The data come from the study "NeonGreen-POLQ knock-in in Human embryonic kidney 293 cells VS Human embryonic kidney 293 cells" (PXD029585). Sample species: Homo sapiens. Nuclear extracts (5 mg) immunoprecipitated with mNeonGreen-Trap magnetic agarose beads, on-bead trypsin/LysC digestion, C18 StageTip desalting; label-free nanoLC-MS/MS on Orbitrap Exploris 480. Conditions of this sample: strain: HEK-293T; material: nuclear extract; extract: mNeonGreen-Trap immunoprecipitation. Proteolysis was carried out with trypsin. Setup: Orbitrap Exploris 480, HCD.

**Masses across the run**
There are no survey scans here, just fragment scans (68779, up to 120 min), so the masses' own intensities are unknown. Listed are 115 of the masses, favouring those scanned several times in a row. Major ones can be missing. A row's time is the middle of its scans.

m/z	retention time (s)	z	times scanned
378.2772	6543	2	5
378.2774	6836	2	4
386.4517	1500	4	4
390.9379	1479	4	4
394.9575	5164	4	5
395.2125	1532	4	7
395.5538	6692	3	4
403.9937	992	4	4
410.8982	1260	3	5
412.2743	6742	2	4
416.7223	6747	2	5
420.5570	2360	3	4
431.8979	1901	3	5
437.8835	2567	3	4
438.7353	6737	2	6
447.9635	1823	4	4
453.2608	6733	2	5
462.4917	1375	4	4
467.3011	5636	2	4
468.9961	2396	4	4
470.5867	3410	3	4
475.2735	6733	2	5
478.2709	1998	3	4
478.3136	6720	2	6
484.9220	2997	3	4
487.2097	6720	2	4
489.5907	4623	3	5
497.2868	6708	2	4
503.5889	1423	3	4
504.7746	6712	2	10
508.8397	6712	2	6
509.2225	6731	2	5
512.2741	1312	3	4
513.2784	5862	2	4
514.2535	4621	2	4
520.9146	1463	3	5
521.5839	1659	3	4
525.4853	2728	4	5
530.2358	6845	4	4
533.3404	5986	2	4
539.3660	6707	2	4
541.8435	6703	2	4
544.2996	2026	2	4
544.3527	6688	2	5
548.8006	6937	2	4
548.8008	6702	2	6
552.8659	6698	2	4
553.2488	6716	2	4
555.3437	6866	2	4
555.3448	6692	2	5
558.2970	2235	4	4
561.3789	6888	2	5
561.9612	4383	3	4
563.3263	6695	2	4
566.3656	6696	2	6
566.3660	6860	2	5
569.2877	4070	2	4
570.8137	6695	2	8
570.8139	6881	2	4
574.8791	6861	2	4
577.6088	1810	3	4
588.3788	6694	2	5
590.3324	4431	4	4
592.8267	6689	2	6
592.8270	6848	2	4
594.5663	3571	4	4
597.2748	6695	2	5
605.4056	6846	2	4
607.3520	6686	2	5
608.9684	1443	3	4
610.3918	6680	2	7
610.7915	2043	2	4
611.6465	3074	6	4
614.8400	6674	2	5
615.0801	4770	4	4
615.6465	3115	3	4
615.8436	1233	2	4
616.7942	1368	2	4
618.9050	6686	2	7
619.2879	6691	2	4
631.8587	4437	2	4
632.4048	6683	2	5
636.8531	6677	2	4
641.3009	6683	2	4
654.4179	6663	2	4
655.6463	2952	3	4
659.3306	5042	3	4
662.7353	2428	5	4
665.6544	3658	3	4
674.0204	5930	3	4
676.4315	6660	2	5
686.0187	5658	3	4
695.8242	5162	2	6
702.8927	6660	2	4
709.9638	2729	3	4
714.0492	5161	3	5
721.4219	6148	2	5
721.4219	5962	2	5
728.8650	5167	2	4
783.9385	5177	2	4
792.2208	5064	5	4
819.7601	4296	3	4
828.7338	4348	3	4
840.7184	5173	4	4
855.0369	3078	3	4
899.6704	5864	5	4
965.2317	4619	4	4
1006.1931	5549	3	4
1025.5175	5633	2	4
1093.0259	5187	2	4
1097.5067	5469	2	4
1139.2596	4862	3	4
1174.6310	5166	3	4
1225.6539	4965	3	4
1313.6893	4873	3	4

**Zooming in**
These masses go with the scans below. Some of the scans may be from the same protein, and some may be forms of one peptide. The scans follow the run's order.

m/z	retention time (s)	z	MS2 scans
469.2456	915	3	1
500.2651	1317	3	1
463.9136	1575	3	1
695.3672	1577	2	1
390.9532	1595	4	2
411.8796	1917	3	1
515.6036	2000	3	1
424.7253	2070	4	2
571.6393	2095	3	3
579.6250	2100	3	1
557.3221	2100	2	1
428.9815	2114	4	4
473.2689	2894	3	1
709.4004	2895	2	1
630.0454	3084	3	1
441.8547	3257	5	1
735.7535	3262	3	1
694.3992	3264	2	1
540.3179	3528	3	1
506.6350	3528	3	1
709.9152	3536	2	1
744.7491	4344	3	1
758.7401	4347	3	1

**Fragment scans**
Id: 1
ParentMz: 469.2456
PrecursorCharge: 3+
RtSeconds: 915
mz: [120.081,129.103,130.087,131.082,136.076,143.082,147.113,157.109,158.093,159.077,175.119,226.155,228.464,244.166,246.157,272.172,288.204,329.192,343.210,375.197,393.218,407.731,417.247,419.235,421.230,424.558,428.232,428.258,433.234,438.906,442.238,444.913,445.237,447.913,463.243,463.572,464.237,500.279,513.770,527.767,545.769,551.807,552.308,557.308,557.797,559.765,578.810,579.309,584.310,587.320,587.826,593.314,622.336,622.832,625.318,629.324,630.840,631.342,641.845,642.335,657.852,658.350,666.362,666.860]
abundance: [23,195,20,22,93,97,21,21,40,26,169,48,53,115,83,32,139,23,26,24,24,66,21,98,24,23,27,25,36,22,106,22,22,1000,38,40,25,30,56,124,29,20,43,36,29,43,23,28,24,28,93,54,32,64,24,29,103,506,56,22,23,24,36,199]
Peptide: RATVEREM[Oxidation]ELR
ID confidence: fairly confident, 90%
Peak annotations: {"y1-H2O": 157.11, "y1-NH3": 158.09, "y1": 175.12, "y2": 288.20, "b3": 329.19, "y3": 417.25, "b4": 428.26, "parent-CH4SO 3+": 447.91, "parent-H2O 3+": 463.24, "parent-NH3 3+": 463.57, "b5": 557.31, "b9 2+": 559.77, "y10-CH4SO 2+": 593.31, "y10 2+": 625.32, "y5-CH4SO": 629.32}

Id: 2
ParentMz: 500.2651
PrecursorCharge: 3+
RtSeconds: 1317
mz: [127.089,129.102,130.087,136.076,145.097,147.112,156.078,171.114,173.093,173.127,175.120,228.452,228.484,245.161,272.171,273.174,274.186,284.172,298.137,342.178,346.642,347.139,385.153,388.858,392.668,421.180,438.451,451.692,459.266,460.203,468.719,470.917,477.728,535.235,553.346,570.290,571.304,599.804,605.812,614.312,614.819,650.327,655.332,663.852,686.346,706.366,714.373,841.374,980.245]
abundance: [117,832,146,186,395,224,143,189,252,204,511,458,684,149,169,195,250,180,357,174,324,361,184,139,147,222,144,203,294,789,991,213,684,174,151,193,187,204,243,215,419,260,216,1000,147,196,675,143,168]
Peptide: ATVEREMELRHK
ID confidence: confident, 99%
Peak annotations: {"y1-H2O": 129.10, "y1-NH3": 130.09, "a2": 145.10, "y1": 147.11, "b2": 173.09, "y2": 284.17, "b10-NH3 2+": 599.80, "y9-NH3 2+": 605.81, "y9 2+": 614.31, "y10-NH3 2+": 655.33, "y10 2+": 663.85, "b6": 686.35, "y11 2+": 714.37}

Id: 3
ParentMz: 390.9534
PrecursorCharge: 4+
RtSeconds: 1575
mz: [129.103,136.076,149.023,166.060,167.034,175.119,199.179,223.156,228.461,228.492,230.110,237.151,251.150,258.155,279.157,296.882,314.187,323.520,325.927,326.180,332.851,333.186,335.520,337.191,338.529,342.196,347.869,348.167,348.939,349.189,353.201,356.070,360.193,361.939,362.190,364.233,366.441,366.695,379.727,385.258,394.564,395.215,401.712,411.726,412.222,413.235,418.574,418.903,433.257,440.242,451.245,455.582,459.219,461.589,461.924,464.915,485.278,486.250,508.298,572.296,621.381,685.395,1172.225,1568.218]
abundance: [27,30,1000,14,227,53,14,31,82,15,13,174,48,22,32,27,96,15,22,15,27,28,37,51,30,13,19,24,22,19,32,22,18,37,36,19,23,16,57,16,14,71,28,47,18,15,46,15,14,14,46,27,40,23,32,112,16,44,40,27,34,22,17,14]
Peptide: NEM[Oxidation]LRVEAEARAR
ID confidence: fairly confident, 90%
Peak annotations: {"y1": 175.12, "y4 2+": 237.15, "y6 2+": 337.19, "y9 3+": 353.20, "y7 2+": 401.71, "y8 2+": 451.25}

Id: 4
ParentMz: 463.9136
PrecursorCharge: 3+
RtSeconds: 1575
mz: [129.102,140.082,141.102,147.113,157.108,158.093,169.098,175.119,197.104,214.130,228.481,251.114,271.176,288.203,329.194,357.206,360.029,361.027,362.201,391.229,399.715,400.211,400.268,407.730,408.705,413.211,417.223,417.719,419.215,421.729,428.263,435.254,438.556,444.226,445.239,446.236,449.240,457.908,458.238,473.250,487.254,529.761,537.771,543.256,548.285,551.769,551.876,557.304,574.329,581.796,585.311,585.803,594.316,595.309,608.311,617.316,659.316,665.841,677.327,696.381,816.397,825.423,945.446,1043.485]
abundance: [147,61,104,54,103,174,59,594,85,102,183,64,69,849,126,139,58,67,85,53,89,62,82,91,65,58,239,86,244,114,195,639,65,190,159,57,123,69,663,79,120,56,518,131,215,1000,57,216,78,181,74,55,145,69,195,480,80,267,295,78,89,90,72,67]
Compared with scan 1, this peptide measures about 16.00 Da lighter. Recurring here: that scan's b3, b4, b5, y1 and y2. Shifted by that mass, divided by the ion's charge: scan 1's b9 2+ to 551.77, y10 2+ to 617.32.
Peptide: RATVEREMELR
ID confidence: confident, 99%
Peak annotations: {"y1-H2O": 157.11, "y1-NH3": 158.09, "y1": 175.12, "y2-NH3": 271.18, "y2": 288.20, "b3": 329.19, "b6 2+": 357.21, "a4": 400.27, "y6-NH3 2+": 408.71, "b7-NH3 2+": 413.21, "b7 2+": 421.73, "b4": 428.26, "parent-H2O 3+": 457.91, "parent-NH3 3+": 458.24, "b9-NH3 2+": 543.26, "y4": 548.29, "b9 2+": 551.77, "b5": 557.30, "y9 2+": 581.80, "b10 2+": 608.31, "y10 2+": 617.32, "y5-H2O": 659.32, "y5": 677.33, "b6-NH3": 696.38, "y6-NH3": 816.40, "b7-NH3": 825.42, "y7-NH3": 945.45}

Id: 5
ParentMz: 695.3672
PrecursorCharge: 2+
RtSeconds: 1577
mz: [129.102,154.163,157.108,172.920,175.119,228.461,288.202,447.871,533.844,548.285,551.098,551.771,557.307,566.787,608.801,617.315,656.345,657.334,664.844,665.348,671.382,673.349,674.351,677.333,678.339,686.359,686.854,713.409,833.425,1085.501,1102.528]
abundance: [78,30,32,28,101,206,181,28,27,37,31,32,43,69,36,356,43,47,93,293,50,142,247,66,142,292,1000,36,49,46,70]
Same neutral mass as scan 4, in a different charge state and at about the same time. Shared peaks include scan 4's b5, b9 2+, y1, y2, y4, y5 and y10 2+.
Peptide: RATVEREMELR
ID confidence: confident, 99%
Peak annotations: {"y1-H2O": 157.11, "y1": 175.12, "y2": 288.20, "y4": 548.29, "b9 2+": 551.77, "b5": 557.31, "y10-NH3 2+": 608.80, "y10 2+": 617.32, "y5": 677.33, "parent-H2O 2+": 686.36, "parent-NH3 2+": 686.85, "b6": 713.41, "y6": 833.43, "b9-NH3": 1085.50, "b9": 1102.53}

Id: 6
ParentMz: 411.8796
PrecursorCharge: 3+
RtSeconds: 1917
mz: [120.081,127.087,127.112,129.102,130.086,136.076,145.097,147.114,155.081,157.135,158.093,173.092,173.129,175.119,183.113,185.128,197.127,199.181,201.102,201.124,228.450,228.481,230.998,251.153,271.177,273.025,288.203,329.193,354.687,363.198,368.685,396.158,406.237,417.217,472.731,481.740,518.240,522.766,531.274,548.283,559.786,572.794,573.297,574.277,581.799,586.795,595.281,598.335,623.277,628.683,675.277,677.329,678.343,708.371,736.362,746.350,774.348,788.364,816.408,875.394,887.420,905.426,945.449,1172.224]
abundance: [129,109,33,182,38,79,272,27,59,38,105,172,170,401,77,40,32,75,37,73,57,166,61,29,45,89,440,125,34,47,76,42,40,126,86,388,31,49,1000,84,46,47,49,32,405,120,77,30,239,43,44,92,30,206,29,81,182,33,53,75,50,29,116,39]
Compared with scan 4, this peptide measures about 156.10 Da lighter. The peaks in common include scan 4's y1, y2, y4, y5 and y9 2+. Shifted by that mass: that scan's b3 to 173.09 (b2 here).
Peptide: ATVEREMELR
ID confidence: confident, 99%
Peak annotations: {"a2": 145.10, "b2-H2O": 155.08, "y1-NH3": 158.09, "b2": 173.09, "internal TV-CO": 173.13, "y1": 175.12, "internal TV-H2O": 183.11, "internal TV": 201.12, "y2-NH3": 271.18, "y2": 288.20, "y6 2+": 417.22, "y7-H2O 2+": 472.73, "y7 2+": 481.74, "y8-NH3 2+": 522.77, "y8 2+": 531.27, "y4": 548.28, "y9-H2O 2+": 572.79, "y9-H2O 2+ M+1": 573.30, "y9 2+": 581.80, "y5": 677.33, "y6-NH3": 816.41, "y7-NH3": 945.45}

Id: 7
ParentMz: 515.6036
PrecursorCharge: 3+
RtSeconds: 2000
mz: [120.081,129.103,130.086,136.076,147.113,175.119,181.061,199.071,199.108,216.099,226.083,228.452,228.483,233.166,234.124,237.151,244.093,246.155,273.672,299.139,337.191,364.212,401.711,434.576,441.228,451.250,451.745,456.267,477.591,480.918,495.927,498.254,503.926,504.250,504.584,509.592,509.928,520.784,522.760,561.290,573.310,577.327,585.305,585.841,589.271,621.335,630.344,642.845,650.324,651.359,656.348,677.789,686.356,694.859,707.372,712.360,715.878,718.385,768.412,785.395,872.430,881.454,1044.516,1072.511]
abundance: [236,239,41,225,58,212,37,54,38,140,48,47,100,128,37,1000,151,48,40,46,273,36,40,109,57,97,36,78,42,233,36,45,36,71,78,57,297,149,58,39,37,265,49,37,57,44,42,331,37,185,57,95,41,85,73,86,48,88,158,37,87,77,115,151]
Compared with scan 3, this peptide measures about 16.00 Da lighter. Recurring here: that scan's y1, y4 2+, y6 2+, y7 2+ and y8 2+.
Peptide: NEMLRVEAEARAR
ID confidence: confident, 99%
Peak annotations: {"y1": 175.12, "a2": 216.10, "b2-H2O": 226.08, "y4 2+": 237.15, "b2": 244.09, "y2": 246.16, "y6 2+": 337.19, "y7 2+": 401.71, "y11 3+": 434.58, "y8 2+": 451.25, "y4-NH3": 456.27, "y12 3+": 477.59, "parent-H2O 3+": 509.59, "parent-NH3 3+": 509.93, "y9-NH3 2+": 520.78, "y10-NH3 2+": 577.33, "y5-NH3": 585.31, "y10 2+": 585.84, "y11-NH3 2+": 642.85, "b11 2+": 650.32, "y11 2+": 651.36, "y6-NH3": 656.35, "y12-NH3 2+": 707.37, "y12 2+": 715.88, "y7-NH3": 785.40, "b7": 872.43, "a9": 1044.52, "b9": 1072.51}

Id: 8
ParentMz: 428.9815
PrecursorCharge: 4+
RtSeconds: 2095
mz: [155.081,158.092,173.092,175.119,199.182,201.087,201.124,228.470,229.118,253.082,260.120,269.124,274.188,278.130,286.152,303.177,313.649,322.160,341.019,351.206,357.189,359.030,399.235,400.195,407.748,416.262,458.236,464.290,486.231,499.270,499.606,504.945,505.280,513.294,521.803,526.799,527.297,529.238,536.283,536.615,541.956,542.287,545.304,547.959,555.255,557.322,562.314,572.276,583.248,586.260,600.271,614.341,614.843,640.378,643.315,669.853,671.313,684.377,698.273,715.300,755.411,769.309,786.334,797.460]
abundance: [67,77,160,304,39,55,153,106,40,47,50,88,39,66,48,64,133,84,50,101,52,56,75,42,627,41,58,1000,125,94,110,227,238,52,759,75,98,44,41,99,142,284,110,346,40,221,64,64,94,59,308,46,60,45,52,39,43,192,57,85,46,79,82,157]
Peptide: AERENADIIREQIR
ID confidence: confident, 99%
Peak annotations: {"y1-NH3": 158.09, "a2": 173.09, "y1": 175.12, "b2": 201.09, "internal DI-CO": 201.12, "internal DI": 229.12, "internal ER": 286.15, "y5 2+": 351.21, "b3": 357.19, "y3-NH3": 399.24, "internal REN": 400.20, "y6 2+": 407.75, "y3": 416.26, "a4": 458.24, "y7 2+": 464.29, "b4": 486.23, "y12 3+": 504.95, "y12 3+ M+1": 505.28, "y8-NH3 2+": 513.29, "y8 2+": 521.80, "y4-H2O": 527.30, "internal EREN": 529.24, "y4": 545.30, "y13 3+": 547.96, "y9 2+": 557.32, "a5": 572.28, "b5-NH3": 583.25, "b5": 600.27, "y10 2+": 614.34, "y10 2+ M+1": 614.84, "a6": 643.32, "y11-H2O 2+": 669.85, "b6": 671.31, "y5-NH3": 684.38, "b7-NH3": 769.31, "b7": 786.33, "y6-NH3": 797.46}

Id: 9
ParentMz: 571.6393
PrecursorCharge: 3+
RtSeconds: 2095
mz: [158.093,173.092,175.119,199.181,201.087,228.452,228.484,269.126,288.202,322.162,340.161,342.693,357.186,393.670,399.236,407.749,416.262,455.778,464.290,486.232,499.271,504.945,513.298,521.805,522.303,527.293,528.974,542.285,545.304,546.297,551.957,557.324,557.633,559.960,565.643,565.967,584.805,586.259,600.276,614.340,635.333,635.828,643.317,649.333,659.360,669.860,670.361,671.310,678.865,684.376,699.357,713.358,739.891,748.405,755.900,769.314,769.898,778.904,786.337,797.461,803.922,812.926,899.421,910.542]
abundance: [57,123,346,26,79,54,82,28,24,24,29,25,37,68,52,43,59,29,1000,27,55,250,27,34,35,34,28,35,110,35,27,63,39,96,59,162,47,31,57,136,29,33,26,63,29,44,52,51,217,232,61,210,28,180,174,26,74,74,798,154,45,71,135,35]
Same neutral mass as scan 8, at another charge and at about the same time. Recurring here: scan 8's y3, y4, y6 2+, y7 2+, y8 2+, y9 2+, y10 2+ and y12 3+.
Peptide: AERENADIIREQIR
ID confidence: confident, 99%
Peak annotations: {"y1-NH3": 158.09, "a2": 173.09, "y1": 175.12, "b2": 201.09, "y2": 288.20, "b3-NH3": 340.16, "y5-NH3 2+": 342.69, "b3": 357.19, "b7 2+": 393.67, "y3-NH3": 399.24, "y6 2+": 407.75, "y3": 416.26, "y7-NH3 2+": 455.78, "y7 2+": 464.29, "b4": 486.23, "y12 3+": 504.95, "y8-NH3 2+": 513.30, "y8 2+": 521.81, "y8 2+ M+1": 522.30, "y4-H2O": 527.29, "y4": 545.30, "y9 2+": 557.32, "parent-H2O 3+": 565.64, "parent-NH3 3+": 565.97, "b10 2+": 584.81, "b5": 600.28, "y10 2+": 614.34, "a6": 643.32, "b11 2+": 649.33, "y11-H2O 2+": 669.86, "y11-NH3 2+": 670.36, "b6": 671.31, "y11 2+": 678.87, "y5-NH3": 684.38, "b12 2+": 713.36, "y12-NH3 2+": 748.41, "b7-NH3": 769.31, "b13 2+": 769.90, "b7": 786.34, "y6-NH3": 797.46, "y13-NH3 2+": 812.93, "b8": 899.42, "y7-NH3": 910.54}

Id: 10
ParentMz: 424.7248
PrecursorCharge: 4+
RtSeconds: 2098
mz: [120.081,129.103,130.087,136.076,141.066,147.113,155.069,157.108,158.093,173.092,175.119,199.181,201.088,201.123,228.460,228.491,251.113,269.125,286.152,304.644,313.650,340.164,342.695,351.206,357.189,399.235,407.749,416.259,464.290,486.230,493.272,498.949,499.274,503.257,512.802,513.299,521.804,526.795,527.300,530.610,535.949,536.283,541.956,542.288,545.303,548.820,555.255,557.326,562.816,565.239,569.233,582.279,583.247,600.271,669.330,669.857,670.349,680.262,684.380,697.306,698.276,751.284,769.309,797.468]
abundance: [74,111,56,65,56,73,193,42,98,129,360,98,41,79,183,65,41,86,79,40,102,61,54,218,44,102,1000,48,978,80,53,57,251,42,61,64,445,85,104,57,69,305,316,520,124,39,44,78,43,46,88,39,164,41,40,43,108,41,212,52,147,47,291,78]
Relative to scan 9, the neutral mass is about 17.03 Da lighter. The peaks in common include that scan's b4, y1, y3, y4, y6 2+, y7 2+, y8 2+ and y9 2+. Moved by the same mass, divided by the ion's charge: that scan's b5 to 583.25, b7 to 769.31, y11 2+ to 670.35, y12 3+ to 499.27.
Peptide: AEREN[Ammonia-loss]ADIIREQIR
ID confidence: leaning, 75%
Peak annotations: {"y1-H2O": 157.11, "y1-NH3": 158.09, "a2": 173.09, "y1": 175.12, "b2": 201.09, "internal ER": 286.15, "b3-NH3": 340.16, "y5-NH3 2+": 342.70, "y5 2+": 351.21, "b3": 357.19, "y3-NH3": 399.24, "y6 2+": 407.75, "y3": 416.26, "y7 2+": 464.29, "b4": 486.23, "y12 3+": 499.27, "y8-H2O 2+": 512.80, "y8-H2O 2+ M+1": 513.30, "y8 2+": 521.80, "y4-H2O": 527.30, "y13 3+": 542.29, "y4": 545.30, "a5": 555.26, "y9 2+": 557.33, "b5-H2O": 565.24, "b5": 583.25, "y11 2+": 670.35, "y5-NH3": 684.38, "b7": 769.31, "y6-NH3": 797.47}

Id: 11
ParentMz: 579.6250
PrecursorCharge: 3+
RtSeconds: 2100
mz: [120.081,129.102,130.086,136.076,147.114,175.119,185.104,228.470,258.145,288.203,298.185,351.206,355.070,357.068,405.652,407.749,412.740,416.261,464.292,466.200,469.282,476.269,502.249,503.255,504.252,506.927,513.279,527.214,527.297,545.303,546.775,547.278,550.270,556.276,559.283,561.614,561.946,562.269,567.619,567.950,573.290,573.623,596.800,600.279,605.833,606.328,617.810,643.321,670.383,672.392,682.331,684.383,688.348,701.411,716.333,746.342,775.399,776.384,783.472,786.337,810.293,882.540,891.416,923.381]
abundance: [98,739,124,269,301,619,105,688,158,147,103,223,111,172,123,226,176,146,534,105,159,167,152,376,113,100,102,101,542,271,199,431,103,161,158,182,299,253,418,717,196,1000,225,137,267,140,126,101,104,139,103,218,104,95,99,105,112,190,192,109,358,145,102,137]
Compared with scan 8, the neutral mass is about 23.96 Da heavier. The peaks in common include that scan's y1, y3, y4, y5 2+, y6 2+ and y7 2+. Shifted by that mass: scan 8's b7 to 810.29.
Peptide: AERENADIIREQIR with an aluminium ion in place of three protons (+23.958 Da) (unlocalised)
ID confidence: fairly confident, 90%
Peak annotations: {"y1": 175.12, "y2": 288.20, "y5 2+": 351.21, "b7 2+": 405.65, "y6 2+": 407.75, "y3": 416.26, "y7 2+": 464.29, "y4-H2O": 527.30, "y4": 545.30, "parent-H2O 3+": 573.62, "y10-NH3 2+": 605.83, "y11-NH3 2+": 682.33, "y5-NH3": 684.38, "y5": 701.41, "b12-H2O 2+": 716.33, "b7": 810.29, "b8": 923.38}

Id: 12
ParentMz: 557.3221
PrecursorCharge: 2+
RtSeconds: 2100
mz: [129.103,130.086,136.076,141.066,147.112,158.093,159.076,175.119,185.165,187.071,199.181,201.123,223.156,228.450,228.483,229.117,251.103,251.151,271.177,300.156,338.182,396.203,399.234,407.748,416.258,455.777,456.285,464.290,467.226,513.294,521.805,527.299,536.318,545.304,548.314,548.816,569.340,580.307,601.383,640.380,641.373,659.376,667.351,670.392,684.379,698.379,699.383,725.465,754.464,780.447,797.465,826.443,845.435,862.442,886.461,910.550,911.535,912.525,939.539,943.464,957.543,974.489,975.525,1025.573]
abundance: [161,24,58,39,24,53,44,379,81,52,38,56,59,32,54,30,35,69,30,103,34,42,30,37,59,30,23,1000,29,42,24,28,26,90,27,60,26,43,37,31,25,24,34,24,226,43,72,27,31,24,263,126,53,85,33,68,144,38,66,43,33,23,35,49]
Relative to scan 9, the neutral mass is about 599.27 Da lighter. The peaks in common include that scan's y1, y3, y4, y6 2+, y7 2+ and y8 2+. Shifted by that mass: that scan's b7 to 187.07 (b2 here), b8 to 300.16 (b3 here).
Peptide: ADIIREQIR
ID confidence: confident, 99%
Peak annotations: {"y1-NH3": 158.09, "a2": 159.08, "y1": 175.12, "b2": 187.07, "internal DI-CO": 201.12, "internal DI": 229.12, "y2-NH3": 271.18, "b3": 300.16, "y3-NH3": 399.23, "y6 2+": 407.75, "y3": 416.26, "y7-NH3 2+": 455.78, "y7 2+": 464.29, "y8-NH3 2+": 513.29, "y8 2+": 521.81, "y4-H2O": 527.30, "y4": 545.30, "parent-H2O 2+": 548.31, "b5": 569.34, "a6": 670.39, "y5-NH3": 684.38, "b6": 698.38, "y6-NH3": 797.47, "b7": 826.44, "y7-NH3": 910.55, "y8-NH3": 1025.57}

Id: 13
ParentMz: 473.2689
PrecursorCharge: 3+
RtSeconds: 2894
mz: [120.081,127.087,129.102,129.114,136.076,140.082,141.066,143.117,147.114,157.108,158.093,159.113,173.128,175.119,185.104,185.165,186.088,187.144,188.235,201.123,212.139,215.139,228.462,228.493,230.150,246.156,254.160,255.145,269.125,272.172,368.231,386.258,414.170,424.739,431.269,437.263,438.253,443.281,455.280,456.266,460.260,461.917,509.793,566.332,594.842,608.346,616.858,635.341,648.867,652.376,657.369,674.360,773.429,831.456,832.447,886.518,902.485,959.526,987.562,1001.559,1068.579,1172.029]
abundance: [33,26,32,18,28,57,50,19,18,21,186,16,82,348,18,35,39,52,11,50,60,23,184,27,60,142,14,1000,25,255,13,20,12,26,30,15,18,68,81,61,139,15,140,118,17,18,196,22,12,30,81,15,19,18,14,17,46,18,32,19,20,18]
Peptide: NATLVAGRFIEAR
ID confidence: confident, 99%
Peak annotations: {"immonium F": 120.08, "immonium R": 129.11, "y1-H2O": 157.11, "a2": 158.09, "y1": 175.12, "b2": 186.09, "y2": 246.16, "b3-H2O": 269.13, "y7 2+": 424.74, "y8 2+": 460.26, "y9 2+": 509.79, "y10 2+": 566.33, "y11-NH3 2+": 608.35, "y11 2+": 616.86, "y5": 635.34, "y12 2+": 652.38, "y6-H2O": 773.43, "y7-NH3": 831.46, "y8-NH3": 902.49, "y9-NH3": 1001.56}

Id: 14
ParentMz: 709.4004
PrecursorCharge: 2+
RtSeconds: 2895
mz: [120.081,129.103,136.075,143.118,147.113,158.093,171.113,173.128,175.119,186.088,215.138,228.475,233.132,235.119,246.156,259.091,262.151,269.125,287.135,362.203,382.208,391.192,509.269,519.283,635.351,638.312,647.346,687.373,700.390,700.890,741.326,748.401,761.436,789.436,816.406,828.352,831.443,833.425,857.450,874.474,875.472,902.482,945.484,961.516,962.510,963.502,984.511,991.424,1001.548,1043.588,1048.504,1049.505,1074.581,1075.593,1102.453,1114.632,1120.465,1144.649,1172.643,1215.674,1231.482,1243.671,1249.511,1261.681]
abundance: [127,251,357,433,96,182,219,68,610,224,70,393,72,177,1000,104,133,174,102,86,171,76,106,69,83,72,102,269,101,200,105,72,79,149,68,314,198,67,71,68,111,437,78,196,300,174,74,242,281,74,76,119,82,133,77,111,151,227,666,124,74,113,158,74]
The same neutral mass as scan 13, in a different charge state and at about the same time. Shared peaks include that scan's b2, y1, y2 and y5.
Peptide: NATLVAGRFIEAR
ID confidence: confident, 99%
Peak annotations: {"immonium F": 120.08, "internal VA-CO": 143.12, "a2": 158.09, "internal VA": 171.11, "y1": 175.12, "b2": 186.09, "internal TL": 215.14, "y2": 246.16, "b3-H2O": 269.13, "b3": 287.14, "b4-H2O": 382.21, "y5": 635.35, "parent-H2O 2+": 700.39, "parent-NH3 2+": 700.89, "y7-NH3": 831.44, "y8-NH3": 902.48, "y9-NH3": 1001.55, "y10-NH3": 1114.63, "a11": 1144.65, "b11": 1172.64, "y11-NH3": 1215.67, "b12": 1243.67}
Probably mixed in: M[Oxidation]RIESLSSQLSNLQKESR/3 at m/z 708.04, with y2 262.15, y3 391.19, y5 647.35, b7 833.43, y7 874.47, b9 1048.50

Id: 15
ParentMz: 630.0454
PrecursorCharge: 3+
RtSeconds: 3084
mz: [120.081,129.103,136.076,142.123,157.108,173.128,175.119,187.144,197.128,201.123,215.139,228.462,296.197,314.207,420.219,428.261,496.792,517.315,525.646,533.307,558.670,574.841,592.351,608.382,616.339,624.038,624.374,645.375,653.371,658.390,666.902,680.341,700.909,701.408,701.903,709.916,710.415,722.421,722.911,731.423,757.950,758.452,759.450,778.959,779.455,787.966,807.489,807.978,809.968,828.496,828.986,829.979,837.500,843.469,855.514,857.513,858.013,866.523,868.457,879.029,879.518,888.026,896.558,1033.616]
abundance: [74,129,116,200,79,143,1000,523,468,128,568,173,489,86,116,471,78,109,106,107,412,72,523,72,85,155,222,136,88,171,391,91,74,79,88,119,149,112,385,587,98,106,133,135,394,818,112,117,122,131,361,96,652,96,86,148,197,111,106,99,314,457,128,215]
Peptide: ITVLEALRHPIQVSRR
ID confidence: confident, 99%
Peak annotations: {"y1-H2O": 157.11, "internal TV-CO": 173.13, "y1": 175.12, "a2": 187.14, "b2-H2O": 197.13, "internal TV": 201.12, "b2": 215.14, "b3-H2O": 296.20, "b3": 314.21, "y7 2+": 428.26, "y8 2+": 496.79, "y4": 517.32, "y13 3+": 525.65, "y14 3+": 558.67, "y9 2+": 574.84, "y15 3+": 592.35, "parent-H2O 3+": 624.04, "parent-NH3 3+": 624.37, "y5": 645.38, "y11-NH3 2+": 658.39, "y11 2+": 666.90, "y12-H2O 2+": 722.42, "y12-NH3 2+": 722.91, "y12 2+": 731.42, "y13-H2O 2+": 778.96, "b14 2+": 779.46, "y13 2+": 787.97, "y14-H2O 2+": 828.50, "y14-NH3 2+": 828.99, "y14 2+": 837.50, "y7": 855.51, "b15 2+": 857.51, "b15 2+ M+1": 858.01, "y15 2+": 888.03, "b8": 896.56, "b9": 1033.62}

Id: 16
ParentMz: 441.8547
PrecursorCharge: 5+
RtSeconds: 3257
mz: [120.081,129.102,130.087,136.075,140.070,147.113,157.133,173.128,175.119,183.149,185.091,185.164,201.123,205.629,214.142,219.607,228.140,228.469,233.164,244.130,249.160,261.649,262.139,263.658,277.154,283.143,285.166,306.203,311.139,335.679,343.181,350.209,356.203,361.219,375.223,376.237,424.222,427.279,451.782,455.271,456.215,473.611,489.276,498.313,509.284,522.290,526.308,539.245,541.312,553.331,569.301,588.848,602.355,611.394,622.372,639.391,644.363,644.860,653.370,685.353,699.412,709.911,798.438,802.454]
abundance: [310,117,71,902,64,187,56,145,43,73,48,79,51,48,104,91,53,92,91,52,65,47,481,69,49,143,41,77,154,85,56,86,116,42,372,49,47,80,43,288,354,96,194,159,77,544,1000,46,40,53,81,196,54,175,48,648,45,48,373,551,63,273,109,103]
Peptide: ETSRITVLEALRHPIQVSR
ID confidence: confident, 99%
Peak annotations: {"y1": 175.12, "b6-H2O 2+": 335.68, "y6 2+": 350.21, "y3": 361.22, "b4-H2O": 456.22, "y12 3+": 473.61, "y4": 489.28, "y9 2+": 553.33, "b5-H2O": 569.30, "y10 2+": 588.85, "y5": 602.36, "y11-H2O 2+": 644.36, "y11-NH3 2+": 644.86, "y11 2+": 653.37, "y6": 699.41, "y12 2+": 709.91}

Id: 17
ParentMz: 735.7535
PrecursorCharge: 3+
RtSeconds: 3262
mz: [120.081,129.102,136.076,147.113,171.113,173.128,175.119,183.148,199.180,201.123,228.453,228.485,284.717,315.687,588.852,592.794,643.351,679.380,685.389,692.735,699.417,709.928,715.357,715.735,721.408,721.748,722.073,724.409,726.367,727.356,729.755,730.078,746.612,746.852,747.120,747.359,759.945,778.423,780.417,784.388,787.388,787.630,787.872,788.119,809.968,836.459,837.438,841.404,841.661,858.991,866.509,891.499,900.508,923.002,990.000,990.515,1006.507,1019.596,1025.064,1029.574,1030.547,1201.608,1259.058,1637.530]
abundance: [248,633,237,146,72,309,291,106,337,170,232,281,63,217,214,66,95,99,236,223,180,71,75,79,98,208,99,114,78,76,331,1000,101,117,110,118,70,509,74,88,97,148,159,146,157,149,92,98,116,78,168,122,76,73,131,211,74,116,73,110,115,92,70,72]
The same neutral mass as scan 16, at another charge and at about the same time. Recurring here: that scan's y1, y6, y10 2+ and y12 2+.
Peptide: ETSRITVLEALRHPIQVSR
ID confidence: confident, 99%
Peak annotations: {"y1": 175.12, "y10 2+": 588.85, "b12 2+": 685.39, "y18 3+": 692.74, "y6": 699.42, "y12 2+": 709.93, "parent-H2O 3+": 729.76, "parent-NH3 3+": 730.08, "y14 2+": 809.97, "y7": 836.46, "b15 2+": 858.99, "y15 2+": 866.51, "b8": 900.51, "b16 2+": 923.00, "b9": 1029.57}

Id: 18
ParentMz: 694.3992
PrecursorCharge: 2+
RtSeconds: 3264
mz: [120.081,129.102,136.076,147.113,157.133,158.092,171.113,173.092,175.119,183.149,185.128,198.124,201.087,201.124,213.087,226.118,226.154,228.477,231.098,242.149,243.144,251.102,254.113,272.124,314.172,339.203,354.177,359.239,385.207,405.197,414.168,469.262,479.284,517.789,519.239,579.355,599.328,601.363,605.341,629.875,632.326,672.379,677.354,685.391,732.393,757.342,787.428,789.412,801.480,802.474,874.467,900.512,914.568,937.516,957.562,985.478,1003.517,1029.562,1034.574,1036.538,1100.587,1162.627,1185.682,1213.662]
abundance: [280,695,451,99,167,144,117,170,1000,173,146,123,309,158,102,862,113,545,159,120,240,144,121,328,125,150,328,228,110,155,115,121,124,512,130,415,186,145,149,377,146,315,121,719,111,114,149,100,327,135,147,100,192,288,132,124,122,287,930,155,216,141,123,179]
Relative to scan 17, this peptide measures about 817.45 Da lighter. Shared peaks include scan 17's b8, b9 and y1.
Peptide: ETSRITVLEALR
ID confidence: confident, 99%
Peak annotations: {"y1-NH3": 158.09, "y1": 175.12, "b2-H2O": 213.09, "b2": 231.10, "internal LEA": 314.17, "y3": 359.24, "b7-H2O 2+": 385.21, "y10 2+": 579.36, "y5": 601.36, "y11 2+": 629.88, "parent-H2O 2+": 685.39, "b7": 787.43, "y7": 801.48, "b8": 900.51, "y8": 914.57, "b9": 1029.56, "b10": 1100.59, "a11": 1185.68, "b11": 1213.66}
Probably mixed in: EAALEAAVLNKEE/2 at m/z 693.86, with b2 201.09, b3 272.12, y3 405.20, y4 519.24, y5 632.33

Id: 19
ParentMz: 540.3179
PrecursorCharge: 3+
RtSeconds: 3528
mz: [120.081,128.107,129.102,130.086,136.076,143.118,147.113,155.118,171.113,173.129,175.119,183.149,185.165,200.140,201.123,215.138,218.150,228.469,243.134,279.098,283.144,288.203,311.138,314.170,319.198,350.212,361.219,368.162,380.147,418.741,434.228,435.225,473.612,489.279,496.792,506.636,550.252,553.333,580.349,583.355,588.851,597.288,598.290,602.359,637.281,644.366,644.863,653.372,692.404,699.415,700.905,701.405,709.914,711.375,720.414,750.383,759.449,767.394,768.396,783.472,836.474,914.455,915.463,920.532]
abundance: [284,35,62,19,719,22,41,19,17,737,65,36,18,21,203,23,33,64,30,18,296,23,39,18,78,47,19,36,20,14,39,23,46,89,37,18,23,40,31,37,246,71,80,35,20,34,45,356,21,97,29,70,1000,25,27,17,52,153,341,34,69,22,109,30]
Relative to scan 16, the neutral mass is about 586.31 Da lighter. Shared peaks include scan 16's y5, y6, y6 2+, y9 2+, y10 2+, y11 2+, y12 2+ and y12 3+.
Peptide: TVLEALRHPIQVSR
ID confidence: confident, 99%
Peak annotations: {"a2": 173.13, "y1": 175.12, "b2": 201.12, "internal LE-CO": 215.14, "internal LE": 243.13, "internal LEA": 314.17, "y6 2+": 350.21, "y3": 361.22, "y7 2+": 418.74, "y12 3+": 473.61, "y4": 489.28, "y8 2+": 496.79, "y13 3+": 506.64, "y9 2+": 553.33, "y10 2+": 588.85, "y5": 602.36, "y11-H2O 2+": 644.37, "y11-NH3 2+": 644.86, "y11 2+": 653.37, "y6": 699.42, "y12-H2O 2+": 700.91, "y12-NH3 2+": 701.41, "y12 2+": 709.91, "y13 2+": 759.45, "b7": 783.47, "y7": 836.47, "b8": 920.53}

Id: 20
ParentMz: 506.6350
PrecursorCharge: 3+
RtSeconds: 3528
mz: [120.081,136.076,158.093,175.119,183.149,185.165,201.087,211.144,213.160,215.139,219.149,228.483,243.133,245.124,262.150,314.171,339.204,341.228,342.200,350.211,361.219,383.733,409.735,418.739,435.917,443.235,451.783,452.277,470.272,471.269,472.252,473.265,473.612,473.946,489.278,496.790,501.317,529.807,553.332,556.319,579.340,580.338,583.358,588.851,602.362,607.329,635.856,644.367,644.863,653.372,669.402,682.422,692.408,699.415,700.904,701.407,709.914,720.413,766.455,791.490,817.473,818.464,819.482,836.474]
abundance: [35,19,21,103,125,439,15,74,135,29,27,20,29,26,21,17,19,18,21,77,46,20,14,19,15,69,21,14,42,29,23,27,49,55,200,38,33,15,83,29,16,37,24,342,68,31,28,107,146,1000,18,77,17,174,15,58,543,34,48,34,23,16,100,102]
Relative to scan 19, the neutral mass is about 101.05 Da lighter. Recurring here: scan 19's y7, y7 2+, y8 2+, y9 2+, y10 2+, y11 2+, y12 2+ and y12 3+. Shifted by that mass: scan 19's b7 to 682.42 (b6 here), b8 to 819.48 (b7 here).
Peptide: VLEALRHPIQVSR
ID confidence: confident, 99%
Peak annotations: {"y1-NH3": 158.09, "y1": 175.12, "internal PI-CO": 183.15, "a2": 185.17, "internal EA": 201.09, "internal PI": 211.14, "b2": 213.16, "internal LE-CO": 215.14, "internal LE": 243.13, "y2-NH3": 245.12, "y2": 262.15, "internal LEA": 314.17, "internal PIQ": 339.20, "internal ALR": 341.23, "b3": 342.20, "y6 2+": 350.21, "y3": 361.22, "y7-H2O 2+": 409.74, "y7 2+": 418.74, "y11 3+": 435.92, "internal EALR": 470.27, "y4-H2O": 471.27, "y4-NH3": 472.25, "y12 3+": 473.61, "y12 3+ M+1": 473.95, "y4": 489.28, "y8 2+": 496.79, "y9 2+": 553.33, "b10 2+": 579.34, "y10-NH3 2+": 580.34, "y10 2+": 588.85, "y5": 602.36, "y11-H2O 2+": 644.37, "y11-NH3 2+": 644.86, "y11 2+": 653.37, "b6": 682.42, "y6": 699.42, "y12-H2O 2+": 700.90, "y12-NH3 2+": 701.41, "y12 2+": 709.91, "a7": 791.49, "y7-H2O": 818.46, "b7": 819.48, "y7": 836.47}

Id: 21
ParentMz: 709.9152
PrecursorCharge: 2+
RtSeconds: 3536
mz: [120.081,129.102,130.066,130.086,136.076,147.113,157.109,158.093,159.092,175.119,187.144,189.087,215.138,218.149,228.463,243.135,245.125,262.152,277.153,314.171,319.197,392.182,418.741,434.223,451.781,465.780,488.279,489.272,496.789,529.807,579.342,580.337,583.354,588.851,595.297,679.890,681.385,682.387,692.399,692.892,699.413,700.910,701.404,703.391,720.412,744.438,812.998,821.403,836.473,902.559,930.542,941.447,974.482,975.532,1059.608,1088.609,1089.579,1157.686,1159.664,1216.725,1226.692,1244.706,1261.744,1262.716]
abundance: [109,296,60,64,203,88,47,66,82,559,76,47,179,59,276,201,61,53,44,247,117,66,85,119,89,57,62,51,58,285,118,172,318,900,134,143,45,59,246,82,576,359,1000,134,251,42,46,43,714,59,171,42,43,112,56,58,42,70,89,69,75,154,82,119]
Relative to scan 20, the neutral mass is about 99.07 Da lighter. Shared peaks include that scan's y1, y2, y4, y6, y7, y7 2+, y8 2+ and y10 2+. Shifted by that mass, divided by the ion's charge: that scan's b3 to 243.14 (b2 here), b6 to 583.35 (b5 here), b7 to 720.41 (b6 here), b10 2+ to 529.81 (b9 2+ here).
Peptide: LEALRHPIQVSR
ID confidence: confident, 99%
Peak annotations: {"y1-H2O": 157.11, "y1-NH3": 158.09, "y1": 175.12, "a2": 215.14, "b2": 243.14, "y2-NH3": 245.13, "y2": 262.15, "b3": 314.17, "y7 2+": 418.74, "b8 2+": 465.78, "y8-NH3 2+": 488.28, "y4": 489.27, "y8 2+": 496.79, "b9 2+": 529.81, "b10 2+": 579.34, "y10-NH3 2+": 580.34, "b5": 583.35, "y10 2+": 588.85, "y6-NH3": 682.39, "y6": 699.41, "parent-H2O 2+": 700.91, "parent-NH3 2+": 701.40, "b6-NH3": 703.39, "b6": 720.41, "y7": 836.47, "a8": 902.56, "b8": 930.54, "b10": 1157.69, "y10-NH3": 1159.66, "b11-H2O": 1226.69, "b11": 1244.71}

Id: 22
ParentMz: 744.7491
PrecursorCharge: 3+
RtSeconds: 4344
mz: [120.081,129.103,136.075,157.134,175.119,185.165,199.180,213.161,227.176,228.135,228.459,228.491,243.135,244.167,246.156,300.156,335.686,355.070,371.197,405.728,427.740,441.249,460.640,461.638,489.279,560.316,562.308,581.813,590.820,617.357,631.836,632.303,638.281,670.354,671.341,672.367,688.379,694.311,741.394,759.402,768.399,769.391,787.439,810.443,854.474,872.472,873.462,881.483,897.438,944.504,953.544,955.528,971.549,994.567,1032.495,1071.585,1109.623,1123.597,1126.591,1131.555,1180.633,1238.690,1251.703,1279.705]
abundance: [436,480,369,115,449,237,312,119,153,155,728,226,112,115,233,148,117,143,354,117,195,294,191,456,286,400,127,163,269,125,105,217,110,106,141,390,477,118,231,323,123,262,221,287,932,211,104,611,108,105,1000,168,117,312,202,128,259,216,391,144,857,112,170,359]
Peptide: no reliable match

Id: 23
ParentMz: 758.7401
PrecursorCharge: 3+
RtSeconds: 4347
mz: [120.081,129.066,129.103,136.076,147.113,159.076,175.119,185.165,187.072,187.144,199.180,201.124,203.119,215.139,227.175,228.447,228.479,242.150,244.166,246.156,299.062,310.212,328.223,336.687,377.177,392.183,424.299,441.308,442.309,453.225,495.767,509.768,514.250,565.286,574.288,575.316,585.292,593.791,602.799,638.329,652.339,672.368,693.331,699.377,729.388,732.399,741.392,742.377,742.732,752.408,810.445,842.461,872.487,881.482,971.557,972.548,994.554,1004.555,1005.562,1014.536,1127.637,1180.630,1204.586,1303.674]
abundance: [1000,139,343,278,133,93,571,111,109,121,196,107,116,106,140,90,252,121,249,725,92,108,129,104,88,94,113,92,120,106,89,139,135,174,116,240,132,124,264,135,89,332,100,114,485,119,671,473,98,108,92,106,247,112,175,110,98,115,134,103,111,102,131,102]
Peptide: LLSRPQDALEGVVLSPSLEAR with an aluminium ion in place of three protons (+23.958 Da) (unlocalised)
ID confidence: fairly confident, 90%
Peak annotations: {"internal EG-CO": 159.08, "y1": 175.12, "internal EG": 187.07, "a2": 199.18, "internal LS": 201.12, "b2": 227.18, "y2": 246.16, "y6 2+": 336.69, "b8 2+": 453.23, "b9 2+": 509.77, "b10-H2O 2+": 565.29, "b10 2+": 574.29, "y5": 575.32, "b11-H2O 2+": 593.79, "b11 2+": 602.80, "b12 2+": 652.34, "y6": 672.37, "y7-H2O": 741.39, "y7-NH3": 742.38, "y8": 872.49, "y9": 971.56, "y11": 1127.64, "b11": 1204.59}

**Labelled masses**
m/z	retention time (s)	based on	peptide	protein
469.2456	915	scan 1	RATVEREM[Oxidation]ELR	ATAD3A (or a close relative)
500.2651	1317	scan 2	ATVEREMELRHK	ATAD3A (or a close relative)
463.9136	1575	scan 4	RATVEREMELR	ATAD3A (or a close relative)
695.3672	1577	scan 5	RATVEREMELR	ATAD3A (or a close relative)
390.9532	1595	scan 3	NEM[Oxidation]LRVEAEARAR	ATAD3A
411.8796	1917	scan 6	ATVEREMELR	ATAD3A (or a close relative)
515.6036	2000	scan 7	NEMLRVEAEARAR	ATAD3A
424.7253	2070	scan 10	AEREN[Ammonia-loss]ADIIREQIR (uncertain)	ATAD3A (or a close relative), if the peptide is right
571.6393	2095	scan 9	AERENADIIREQIR	ATAD3A (or a close relative)
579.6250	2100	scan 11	AERENADIIREQIR + an aluminium ion in place of three protons (+23.958 Da) (site open)	ATAD3A (or a close relative)
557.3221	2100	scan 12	ADIIREQIR	ATAD3A (or a close relative)
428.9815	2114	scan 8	AERENADIIREQIR	ATAD3A (or a close relative)
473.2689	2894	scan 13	NATLVAGRFIEAR	ATAD3A
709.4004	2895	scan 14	NATLVAGRFIEAR	ATAD3A
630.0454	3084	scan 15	ITVLEALRHPIQVSRR	ATAD3A (or a close relative)
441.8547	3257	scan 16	ETSRITVLEALRHPIQVSR	ATAD3A (or a close relative)
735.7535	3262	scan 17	ETSRITVLEALRHPIQVSR	ATAD3A (or a close relative)
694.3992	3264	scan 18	ETSRITVLEALR	ATAD3A (or a close relative)
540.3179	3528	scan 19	TVLEALRHPIQVSR	ATAD3A (or a close relative)
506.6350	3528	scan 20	VLEALRHPIQVSR	ATAD3A (or a close relative)
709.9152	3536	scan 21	LEALRHPIQVSR	ATAD3A (or a close relative)
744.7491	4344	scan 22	no label	-
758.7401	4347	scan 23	LLSRPQDALEGVVLSPSLEAR + an aluminium ion in place of three protons (+23.958 Da) (site open)	ATAD3A

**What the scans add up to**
- Scans 1, 2, 3, 4, 5, 6, 7, 8, 9, 11, 12, 13, 14, 15, 16, 17, 18, 19, 20, 21 and 23: 14 peptides of ATPase family AAA domain-containing protein 3A (ATAD3A, Q9NVI7). These scans cover residues 171-196, 199-212, 266-278 and 287-327 of its 586 residues. 11 of the peptides could also come from a close relative. Scan 10 may belong here too.